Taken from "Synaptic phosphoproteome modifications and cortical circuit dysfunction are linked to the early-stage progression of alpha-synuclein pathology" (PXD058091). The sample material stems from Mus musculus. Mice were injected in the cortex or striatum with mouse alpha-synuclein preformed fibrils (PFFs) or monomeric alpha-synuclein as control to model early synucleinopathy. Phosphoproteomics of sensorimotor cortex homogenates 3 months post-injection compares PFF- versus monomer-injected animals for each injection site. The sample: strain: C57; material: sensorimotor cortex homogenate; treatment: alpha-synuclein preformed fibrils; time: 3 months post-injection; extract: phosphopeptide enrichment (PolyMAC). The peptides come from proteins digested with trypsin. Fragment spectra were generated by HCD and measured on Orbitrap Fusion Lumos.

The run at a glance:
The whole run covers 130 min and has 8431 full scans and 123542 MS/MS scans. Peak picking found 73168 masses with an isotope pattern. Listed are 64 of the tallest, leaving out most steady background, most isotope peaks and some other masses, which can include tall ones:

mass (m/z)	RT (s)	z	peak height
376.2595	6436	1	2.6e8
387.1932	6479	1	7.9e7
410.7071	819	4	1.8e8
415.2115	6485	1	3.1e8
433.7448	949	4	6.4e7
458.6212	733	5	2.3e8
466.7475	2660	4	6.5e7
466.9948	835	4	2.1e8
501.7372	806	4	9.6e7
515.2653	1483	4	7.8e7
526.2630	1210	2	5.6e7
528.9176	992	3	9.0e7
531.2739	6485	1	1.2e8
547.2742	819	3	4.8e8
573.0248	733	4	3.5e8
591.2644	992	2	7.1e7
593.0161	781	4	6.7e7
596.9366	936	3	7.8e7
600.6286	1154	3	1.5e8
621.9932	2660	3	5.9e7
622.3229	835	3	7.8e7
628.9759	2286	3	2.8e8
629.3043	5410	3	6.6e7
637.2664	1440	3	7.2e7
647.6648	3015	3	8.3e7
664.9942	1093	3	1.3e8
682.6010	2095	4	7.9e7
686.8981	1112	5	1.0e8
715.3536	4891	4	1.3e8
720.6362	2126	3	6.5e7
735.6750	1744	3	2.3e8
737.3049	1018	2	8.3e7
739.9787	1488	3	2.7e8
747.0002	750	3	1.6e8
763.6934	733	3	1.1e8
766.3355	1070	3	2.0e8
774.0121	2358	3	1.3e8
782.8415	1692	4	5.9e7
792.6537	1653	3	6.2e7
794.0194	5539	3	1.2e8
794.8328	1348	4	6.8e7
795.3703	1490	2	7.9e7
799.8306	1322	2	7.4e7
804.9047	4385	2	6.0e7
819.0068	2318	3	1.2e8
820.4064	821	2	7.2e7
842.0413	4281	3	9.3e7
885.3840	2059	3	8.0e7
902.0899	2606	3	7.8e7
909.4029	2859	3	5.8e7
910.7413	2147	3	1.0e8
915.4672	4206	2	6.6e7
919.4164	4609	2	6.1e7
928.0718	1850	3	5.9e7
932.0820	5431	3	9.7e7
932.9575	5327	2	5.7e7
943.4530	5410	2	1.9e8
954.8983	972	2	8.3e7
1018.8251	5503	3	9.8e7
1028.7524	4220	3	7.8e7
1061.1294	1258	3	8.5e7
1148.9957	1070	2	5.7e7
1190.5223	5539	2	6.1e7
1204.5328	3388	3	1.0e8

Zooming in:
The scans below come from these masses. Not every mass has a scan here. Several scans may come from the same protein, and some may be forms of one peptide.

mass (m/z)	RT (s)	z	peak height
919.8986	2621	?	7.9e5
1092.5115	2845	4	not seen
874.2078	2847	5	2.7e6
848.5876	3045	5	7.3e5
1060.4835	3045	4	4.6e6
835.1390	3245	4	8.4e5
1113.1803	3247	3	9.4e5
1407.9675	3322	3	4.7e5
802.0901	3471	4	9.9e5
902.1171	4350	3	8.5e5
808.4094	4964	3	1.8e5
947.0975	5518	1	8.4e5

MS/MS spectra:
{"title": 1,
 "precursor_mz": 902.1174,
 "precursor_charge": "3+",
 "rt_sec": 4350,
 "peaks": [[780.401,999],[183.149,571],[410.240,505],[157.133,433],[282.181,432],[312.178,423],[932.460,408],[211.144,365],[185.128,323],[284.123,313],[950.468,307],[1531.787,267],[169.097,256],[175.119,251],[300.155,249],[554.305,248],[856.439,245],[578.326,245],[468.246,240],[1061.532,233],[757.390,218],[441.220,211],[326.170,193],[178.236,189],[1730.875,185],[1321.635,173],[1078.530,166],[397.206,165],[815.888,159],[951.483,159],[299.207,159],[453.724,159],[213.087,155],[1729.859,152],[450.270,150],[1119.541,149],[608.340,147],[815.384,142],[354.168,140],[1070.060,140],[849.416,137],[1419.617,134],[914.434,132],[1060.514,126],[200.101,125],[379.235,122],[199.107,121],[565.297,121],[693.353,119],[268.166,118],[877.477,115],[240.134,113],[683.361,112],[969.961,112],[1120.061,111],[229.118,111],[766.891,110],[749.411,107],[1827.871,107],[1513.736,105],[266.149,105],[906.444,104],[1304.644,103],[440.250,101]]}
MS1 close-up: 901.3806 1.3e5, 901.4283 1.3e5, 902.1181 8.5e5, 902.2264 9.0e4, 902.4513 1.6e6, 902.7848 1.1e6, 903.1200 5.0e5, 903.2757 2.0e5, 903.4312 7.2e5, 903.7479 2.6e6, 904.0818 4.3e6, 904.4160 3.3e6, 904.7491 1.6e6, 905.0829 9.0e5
What each peak is:
175.119	y1 +R
312.178	y2 +H
441.220	y3 +E
554.305	y4 +L
780.401	y6 +PE
1419.617	y12
815.384	y14++ +PL
1827.871	y16 +PT
914.434	y16++
185.128	b2 +AL
300.155	b3 +D
397.206	b4 +P
468.246	b5 +A
565.297	b6 +P
749.411	b8 +LA
877.477	b9 +Q
849.416	y7-H3PO4
950.468	y8-H3PO4
1078.530	y9-H3PO4
1321.635	y12-H3PO4
1531.787	y14-H3PO4
1070.060	y20-H3PO4++
157.133	a2
440.250	a5
169.097	int(PA)
183.149	int(PL-CO)
199.107	int(PT)
200.101	int(AQ)
211.144	int(PL)
213.087	int(DP)
229.118	int(LD)
266.149	int(PAP)
268.166	int(PLG)
282.181	int(APL)
284.123	int(DPA)
326.170	int(LDP)
379.235	int(PAPL)
410.240	int(PLAQ)
450.270	int(PAPLA)
578.326	int(PAPLAQ)
608.340	int(PLAQPT)
815.888	y14++ isotope
Peptide call: ALDPAPLAQPTPLGSVQTS[+79.9663]PELEHR (confidence 98%)
Protein: Transmembrane protein 266 (Tmem266, Q8BZB3)

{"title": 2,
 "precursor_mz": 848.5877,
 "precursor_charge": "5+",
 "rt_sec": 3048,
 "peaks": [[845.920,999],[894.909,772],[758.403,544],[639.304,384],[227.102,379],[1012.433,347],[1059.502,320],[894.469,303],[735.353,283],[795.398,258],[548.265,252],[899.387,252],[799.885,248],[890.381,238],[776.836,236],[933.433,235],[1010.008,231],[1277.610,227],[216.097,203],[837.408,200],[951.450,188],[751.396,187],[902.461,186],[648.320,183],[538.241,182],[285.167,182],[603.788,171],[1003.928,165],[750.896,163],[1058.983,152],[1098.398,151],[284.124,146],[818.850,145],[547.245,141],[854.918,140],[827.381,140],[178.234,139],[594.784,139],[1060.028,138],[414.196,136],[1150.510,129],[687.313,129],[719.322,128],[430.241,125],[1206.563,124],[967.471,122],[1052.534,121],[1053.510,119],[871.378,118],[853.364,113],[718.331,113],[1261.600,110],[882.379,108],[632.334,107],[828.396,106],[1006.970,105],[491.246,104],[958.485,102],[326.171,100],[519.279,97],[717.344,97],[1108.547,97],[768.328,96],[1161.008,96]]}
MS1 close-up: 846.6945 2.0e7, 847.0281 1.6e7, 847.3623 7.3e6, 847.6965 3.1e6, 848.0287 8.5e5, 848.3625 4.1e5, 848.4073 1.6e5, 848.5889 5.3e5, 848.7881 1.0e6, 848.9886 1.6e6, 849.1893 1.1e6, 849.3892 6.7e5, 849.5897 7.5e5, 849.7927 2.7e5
What each peak is:
491.246	y4
548.265	y5 +G
758.403	y7 +PL
1150.510	y10 +PQS[+79.9663]
894.909	y15++
951.450	y16++ +I
285.167	b2 +QR
519.279	b4 +PH
648.320	b5 +E
735.353	b6 +S
547.245	b9++ +PC[+57.0215]T
1206.563	b10 +L
603.788	b10++
1277.610	b11 +A
639.304	b11++
719.322	b12++ +C[+57.0215]
776.836	b13++ +D
899.387	b16++ +TSG
1012.433	b18++ +PE
1052.534	y10-H3PO4
845.920	y15-H3PO4++
902.461	y16-H3PO4++
1006.970	y17-NH3++
1010.008	y18-H3PO4++
717.344	b6-H2O
718.331	b6-NH3
538.241	b9-H2O++
594.784	b10-H2O++
768.328	b13-NH3++
818.850	b14-NH3++
890.381	b16-H2O++
1003.928	b18-NH3++
1161.008	b21-NH3++
216.097	int(SQ)
227.102	int(PE)
284.124	int(GPE)
326.171	int(PEV)
Peptide call: QRPHESPC[+57.0215]TLAC[+57.0215]DTSGPEVSQIPC[+57.0215]RPQPQS[+79.9663]PLGSQEK (confidence 99%)
Protein: BTB/POZ domain-containing protein 8 (Btbd8, D3YUB6)

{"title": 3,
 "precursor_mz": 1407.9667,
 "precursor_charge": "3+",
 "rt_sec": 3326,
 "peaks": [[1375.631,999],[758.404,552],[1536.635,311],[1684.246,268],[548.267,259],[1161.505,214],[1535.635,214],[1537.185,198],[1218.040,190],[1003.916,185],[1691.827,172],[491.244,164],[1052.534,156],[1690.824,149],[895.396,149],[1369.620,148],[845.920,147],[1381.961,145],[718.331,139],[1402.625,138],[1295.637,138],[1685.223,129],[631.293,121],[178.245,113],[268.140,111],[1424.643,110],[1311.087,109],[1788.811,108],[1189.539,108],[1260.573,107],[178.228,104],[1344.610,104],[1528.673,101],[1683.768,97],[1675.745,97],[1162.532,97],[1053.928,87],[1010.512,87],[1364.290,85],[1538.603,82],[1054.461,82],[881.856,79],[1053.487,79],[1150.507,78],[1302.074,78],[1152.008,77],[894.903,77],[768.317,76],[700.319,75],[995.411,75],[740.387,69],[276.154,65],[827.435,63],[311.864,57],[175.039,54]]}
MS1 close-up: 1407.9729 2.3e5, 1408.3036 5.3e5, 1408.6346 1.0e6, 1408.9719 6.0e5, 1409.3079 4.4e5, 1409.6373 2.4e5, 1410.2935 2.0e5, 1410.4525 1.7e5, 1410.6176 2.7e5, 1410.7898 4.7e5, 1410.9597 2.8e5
Against scan 2, this peptide measures about 17.02 Da lighter. Recurring here: scan 2's y4, y5, y7, y10 and y15++. Moved by the same mass: that scan's b2 to 268.140, b5 to 631.293, b6 to 718.331, b10 to 1189.539, b11 to 1260.573.
What each peak is:
276.154	y2 +EK
491.244	y4 +SQ
548.267	y5 +G
758.404	y7 +PL
1150.507	y10 +PQS[+79.9663]
1375.631	y12 +PQ
1788.811	y15 +PC[+57.0215]R
894.903	y15++
268.140	b2 +[-17.0265]-QR
631.293	b5 +PHE
718.331	b6 +S
1189.539	b10
1260.573	b11 +A
1535.635	b13 +C[+57.0215]D
768.317	b13++
1003.916	b18++
740.387	y7-H2O
827.435	y8-H3PO4
1052.534	y10-H3PO4
1690.824	y15-H3PO4
845.920	y15-H3PO4++
700.319	b6-H2O
881.856	b16-H2O++
995.411	b18-NH3++
1683.768	b30-H3PO4++
1536.635	b13 isotope
1691.827	y15-H3PO4 isotope
Peptide call: [-17.0265]-QRPHESPC[+57.0215]TLAC[+57.0215]DTSGPEVSQIPC[+57.0215]RPQPQS[+79.9663]PLGSQEK (confidence 90%)
Protein: BTB/POZ domain-containing protein 8 (Btbd8, D3YUB6)

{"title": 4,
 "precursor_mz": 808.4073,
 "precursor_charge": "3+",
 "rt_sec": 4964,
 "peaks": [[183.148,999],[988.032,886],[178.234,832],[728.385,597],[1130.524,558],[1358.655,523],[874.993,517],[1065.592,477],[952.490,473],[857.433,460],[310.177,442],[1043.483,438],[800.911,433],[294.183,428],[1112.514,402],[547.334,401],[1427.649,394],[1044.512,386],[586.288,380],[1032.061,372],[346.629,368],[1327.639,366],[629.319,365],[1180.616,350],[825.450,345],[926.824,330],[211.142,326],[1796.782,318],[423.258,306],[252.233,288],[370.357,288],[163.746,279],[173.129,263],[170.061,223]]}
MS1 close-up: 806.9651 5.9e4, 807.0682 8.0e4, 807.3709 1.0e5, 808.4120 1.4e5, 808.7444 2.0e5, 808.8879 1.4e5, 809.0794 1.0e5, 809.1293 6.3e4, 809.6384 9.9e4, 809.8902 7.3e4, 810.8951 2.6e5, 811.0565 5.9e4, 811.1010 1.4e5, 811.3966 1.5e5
What each peak is:
310.177	y2 +YK
423.258	y3 +L
952.490	y7
1065.592	y8 +L
1180.616	y9 +D
629.319	b5
728.385	b6 +V
857.433	b7 +E
1043.483	b9 +GE
1130.524	b10 +S
1358.655	b12 +LD
1112.514	b10-H2O
Peptide call: ITREEVEGESLDLC[+57.0215]LQQLYK (confidence 99%)
Protein: Protein phosphatase 1E (Ppm1e, Q80TL0)

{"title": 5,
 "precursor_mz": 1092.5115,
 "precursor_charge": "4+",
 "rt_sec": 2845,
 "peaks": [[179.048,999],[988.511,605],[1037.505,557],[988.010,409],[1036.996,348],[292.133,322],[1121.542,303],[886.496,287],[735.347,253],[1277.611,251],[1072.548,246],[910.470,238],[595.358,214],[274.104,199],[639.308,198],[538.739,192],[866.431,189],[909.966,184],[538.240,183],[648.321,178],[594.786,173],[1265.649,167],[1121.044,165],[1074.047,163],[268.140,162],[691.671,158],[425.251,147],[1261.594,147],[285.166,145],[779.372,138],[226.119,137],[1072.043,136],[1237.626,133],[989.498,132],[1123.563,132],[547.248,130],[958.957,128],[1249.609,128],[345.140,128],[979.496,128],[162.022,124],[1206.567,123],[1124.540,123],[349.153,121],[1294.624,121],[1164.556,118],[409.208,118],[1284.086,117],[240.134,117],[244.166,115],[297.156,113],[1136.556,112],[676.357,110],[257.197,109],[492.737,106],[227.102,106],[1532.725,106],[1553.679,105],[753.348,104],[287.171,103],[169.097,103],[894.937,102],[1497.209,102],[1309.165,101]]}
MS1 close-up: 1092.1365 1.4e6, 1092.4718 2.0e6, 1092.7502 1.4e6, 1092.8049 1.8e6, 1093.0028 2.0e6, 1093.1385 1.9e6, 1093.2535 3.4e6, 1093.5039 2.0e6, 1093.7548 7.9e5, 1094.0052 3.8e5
Relative to scan 2, the neutral mass is about 128.11 Da heavier. Recurring here: scan 2's b2, b5, b6, b9++, b10, b11 and b11++. Shifted by that mass, divided by the ion's charge: that scan's y15++ to 958.957 (y16++ here).
What each peak is:
676.357	y6
886.496	y8 +PL
958.957	y16++
285.166	b2 +QR
648.321	b5 +PHE
735.347	b6 +S
547.248	b9++ +PC[+57.0215]T
1206.567	b10 +L
1277.611	b11 +A
639.308	b11++
257.197	y2-H2O
1261.594	y11-NH3
909.966	y16-H3PO4++
1074.047	y19-H3PO4++
268.140	b2-NH3
538.240	b9-H2O++
538.739	b9-NH3++
594.786	b10-H2O++
1249.609	a11
345.140	int(SQE)
910.470	y16-H3PO4++ isotope
Peptide call: QRPHESPC[+57.0215]TLAC[+57.0215]DTSGPEVSQIPC[+57.0215]RPQPQS[+79.9663]PLGSQEKK (confidence 90%)
Protein: BTB/POZ domain-containing protein 8 (Btbd8, D3YUB6)

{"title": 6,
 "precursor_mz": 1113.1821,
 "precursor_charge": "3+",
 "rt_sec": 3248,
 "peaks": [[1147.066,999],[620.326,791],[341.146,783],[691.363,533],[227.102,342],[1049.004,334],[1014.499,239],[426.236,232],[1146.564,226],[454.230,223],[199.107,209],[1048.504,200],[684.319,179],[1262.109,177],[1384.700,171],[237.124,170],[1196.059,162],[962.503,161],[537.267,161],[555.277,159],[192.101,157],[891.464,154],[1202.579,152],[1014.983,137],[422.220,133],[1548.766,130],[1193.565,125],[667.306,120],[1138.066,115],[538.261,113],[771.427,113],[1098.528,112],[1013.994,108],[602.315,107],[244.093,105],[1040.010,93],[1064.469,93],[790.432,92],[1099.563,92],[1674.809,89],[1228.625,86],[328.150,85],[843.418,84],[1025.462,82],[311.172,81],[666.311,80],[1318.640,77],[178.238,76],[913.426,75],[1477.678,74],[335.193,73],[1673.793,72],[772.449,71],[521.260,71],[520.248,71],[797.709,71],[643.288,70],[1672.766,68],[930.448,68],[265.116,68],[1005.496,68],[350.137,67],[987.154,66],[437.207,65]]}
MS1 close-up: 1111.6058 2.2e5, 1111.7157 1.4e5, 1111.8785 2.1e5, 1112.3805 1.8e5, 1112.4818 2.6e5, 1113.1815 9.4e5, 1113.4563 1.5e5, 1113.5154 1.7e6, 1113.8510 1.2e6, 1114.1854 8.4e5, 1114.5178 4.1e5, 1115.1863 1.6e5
What each peak is:
335.193	y3 +STK
422.220	y4 +S
620.326	y6 +PT
691.363	y7 +A
790.432	y8 +V
891.464	y9 +T
962.503	y10 +A
1099.563	y11 +H
1228.625	y12 +E
1384.700	y14 +GV
1013.994	y20++
265.116	b2 +YT
602.315	y6-H2O
913.426	y18-NH3++
1005.496	y20-NH3++
1048.504	y21-H3PO4++
1146.564	y23-H3PO4++
237.124	a2
328.150	int(TPE)
341.146	int(PEN)
454.230	int(PENL)
555.277	int(PENLT)
684.319	int(PENLTE)
1014.499	y20++ isotope
1049.004	y21-H3PO4++ isotope
Peptide call: YTPENLTEPVS[+79.9663]PSASHYGVEHATVAPTSSTK (confidence 85%)
Protein: Tyrosine-protein kinase Yes (Yes1, Q04736)

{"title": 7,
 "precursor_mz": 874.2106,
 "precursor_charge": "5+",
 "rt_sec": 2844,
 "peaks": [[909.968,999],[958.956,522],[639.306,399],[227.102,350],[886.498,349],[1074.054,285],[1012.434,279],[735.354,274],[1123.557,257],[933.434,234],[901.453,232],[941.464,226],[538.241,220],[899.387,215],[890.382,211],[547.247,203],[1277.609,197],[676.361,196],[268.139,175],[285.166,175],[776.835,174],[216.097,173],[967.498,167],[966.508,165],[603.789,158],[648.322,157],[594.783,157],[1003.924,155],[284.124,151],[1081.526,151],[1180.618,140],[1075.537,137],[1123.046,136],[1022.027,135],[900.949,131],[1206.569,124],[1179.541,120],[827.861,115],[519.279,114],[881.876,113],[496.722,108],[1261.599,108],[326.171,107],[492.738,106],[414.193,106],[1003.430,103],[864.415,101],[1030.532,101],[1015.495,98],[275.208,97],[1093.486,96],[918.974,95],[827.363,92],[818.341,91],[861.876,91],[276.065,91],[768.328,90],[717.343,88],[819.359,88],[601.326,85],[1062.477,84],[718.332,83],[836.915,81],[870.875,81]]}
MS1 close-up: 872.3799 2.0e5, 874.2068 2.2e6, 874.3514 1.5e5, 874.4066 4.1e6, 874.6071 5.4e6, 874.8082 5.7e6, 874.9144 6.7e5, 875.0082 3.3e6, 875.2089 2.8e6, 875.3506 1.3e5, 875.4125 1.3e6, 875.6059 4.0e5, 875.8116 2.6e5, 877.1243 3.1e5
The same neutral mass as scan 5, in a different charge state and at about the same time. Recurring here: that scan's b6, b9++, b10, b11, b11++, y6, y8 and y16++.
What each peak is:
275.208	y2 +KK
676.361	y6
886.498	y8 +PL
958.956	y16++
1015.495	y17++ +I
1123.046	y19++ +SQ
285.166	b2 +QR
519.279	b4 +PH
648.322	b5 +E
735.354	b6 +S
496.722	b8++ +PC[+57.0215]
1093.486	b9 +T
547.247	b9++
1206.569	b10 +L
603.789	b10++
1277.609	b11 +A
639.306	b11++
776.835	b13++ +C[+57.0215]D
827.363	b14++ +T
870.875	b15++ +S
899.387	b16++ +G
1012.434	b18++ +PE
601.326	y5-H2O
909.968	y16-H3PO4++
966.508	y17-H3PO4++
1030.532	y18-H3PO4++
1074.054	y19-H3PO4++
268.139	b2-NH3
717.343	b6-H2O
718.332	b6-NH3
538.241	b9-H2O++
594.783	b10-H2O++
768.328	b13-NH3++
861.876	b15-H2O++
890.382	b16-H2O++
1003.430	b18-H2O++
1003.924	b18-NH3++
216.097	int(SQ)
227.102	int(PE)
276.065	int(C[+57.0215]D)
284.124	int(GPE)
326.171	int(PEV)
414.193	int(PC[+57.0215]R)
827.861	b14++ isotope
1123.557	y19++ isotope
Peptide call: QRPHESPC[+57.0215]TLAC[+57.0215]DTSGPEVSQIPC[+57.0215]RPQPQS[+79.9663]PLGSQEKK (confidence 95%)
Protein: BTB/POZ domain-containing protein 8 (Btbd8, D3YUB6)

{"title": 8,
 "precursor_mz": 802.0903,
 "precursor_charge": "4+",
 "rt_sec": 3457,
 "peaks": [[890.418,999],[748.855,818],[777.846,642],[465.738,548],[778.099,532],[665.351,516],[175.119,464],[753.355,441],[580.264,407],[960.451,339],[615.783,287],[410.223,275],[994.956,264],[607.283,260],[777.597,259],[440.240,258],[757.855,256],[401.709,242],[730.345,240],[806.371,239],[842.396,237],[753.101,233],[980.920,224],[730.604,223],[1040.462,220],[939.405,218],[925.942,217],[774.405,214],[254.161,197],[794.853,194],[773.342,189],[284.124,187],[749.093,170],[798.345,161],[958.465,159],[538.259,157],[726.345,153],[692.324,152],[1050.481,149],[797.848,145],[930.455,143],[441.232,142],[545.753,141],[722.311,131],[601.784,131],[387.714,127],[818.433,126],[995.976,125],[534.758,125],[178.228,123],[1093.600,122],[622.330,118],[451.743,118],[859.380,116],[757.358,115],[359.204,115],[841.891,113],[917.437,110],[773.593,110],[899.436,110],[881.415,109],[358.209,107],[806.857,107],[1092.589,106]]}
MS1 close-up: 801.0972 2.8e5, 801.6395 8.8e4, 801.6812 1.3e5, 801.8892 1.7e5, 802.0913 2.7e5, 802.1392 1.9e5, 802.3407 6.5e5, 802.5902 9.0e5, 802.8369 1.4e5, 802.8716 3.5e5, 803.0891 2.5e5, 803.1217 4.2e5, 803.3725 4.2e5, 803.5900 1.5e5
What each peak is:
175.119	y1 +R
538.259	y4 +FTD
797.848	y13++
939.405	y16++ +PAD
254.161	b2 +RP
440.240	b3 +W
665.351	b5 +PQ
401.709	b6++ +H
465.738	b7++ +Q
545.753	b8++ +C[+57.0215]
607.283	y5-H3PO4
722.311	y6-H3PO4
692.324	y12-H3PO4++
748.855	y13-H3PO4++
806.371	y14-H3PO4++
841.891	y15-H3PO4++
890.418	y16-H3PO4++
925.942	y17-H3PO4++
580.264	b9-H3PO4++
615.783	b10-H3PO4++
842.396	b15-H3PO4++
777.597	precursor-H3PO4++++
284.124	int(PAD)
777.846	precursor-H3PO4++++ isotope
778.099	precursor-H3PO4++++ 2nd isotope
798.345	y13++ isotope
Peptide call: RPWPQHQC[+57.0215]S[+79.9663]APADLGYEGRVDS[+79.9663]FTDR (confidence 95%)
Protein: Protein phosphatase 1E (Ppm1e, Q80TL0)

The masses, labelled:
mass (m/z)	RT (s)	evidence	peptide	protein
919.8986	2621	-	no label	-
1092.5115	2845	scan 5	QRPHESPC[+57.0215]TLAC[+57.0215]DTSGPEVSQIPC[+57.0215]RPQPQS[+79.9663]PLGSQEKK	Btbd8
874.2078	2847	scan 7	QRPHESPC[+57.0215]TLAC[+57.0215]DTSGPEVSQIPC[+57.0215]RPQPQS[+79.9663]PLGSQEKK	Btbd8
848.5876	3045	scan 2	QRPHESPC[+57.0215]TLAC[+57.0215]DTSGPEVSQIPC[+57.0215]RPQPQS[+79.9663]PLGSQEK	Btbd8
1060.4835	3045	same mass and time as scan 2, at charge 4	QRPHESPC[+57.0215]TLAC[+57.0215]DTSGPEVSQIPC[+57.0215]RPQPQS[+79.9663]PLGSQEK	Btbd8
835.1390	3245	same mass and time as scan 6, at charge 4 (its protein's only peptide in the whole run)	YTPENLTEPVS[+79.9663]PSASHYGVEHATVAPTSSTK	Yes1 (rests on one peptide)
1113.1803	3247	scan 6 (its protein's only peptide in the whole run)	YTPENLTEPVS[+79.9663]PSASHYGVEHATVAPTSSTK	Yes1 (rests on one peptide)
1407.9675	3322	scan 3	[-17.0265]-QRPHESPC[+57.0215]TLAC[+57.0215]DTSGPEVSQIPC[+57.0215]RPQPQS[+79.9663]PLGSQEK	Btbd8
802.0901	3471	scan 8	RPWPQHQC[+57.0215]S[+79.9663]APADLGYEGRVDS[+79.9663]FTDR	Ppm1e
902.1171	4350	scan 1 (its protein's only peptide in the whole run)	ALDPAPLAQPTPLGSVQTS[+79.9663]PELEHR	Tmem266 (rests on one peptide)
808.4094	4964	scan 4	ITREEVEGESLDLC[+57.0215]LQQLYK	Ppm1e
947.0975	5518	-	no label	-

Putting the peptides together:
- Scans 2, 3, 5 and 7: 2 peptides of BTB/POZ domain-containing protein 8 (Btbd8, D3YUB6). These scans cover residues 964-1001 of its 1751 residues.
- Scans 4 and 8: 2 peptides of Protein phosphatase 1E (Ppm1e, Q80TL0). These scans cover residues 132-151 and 524-549 of its 749 residues.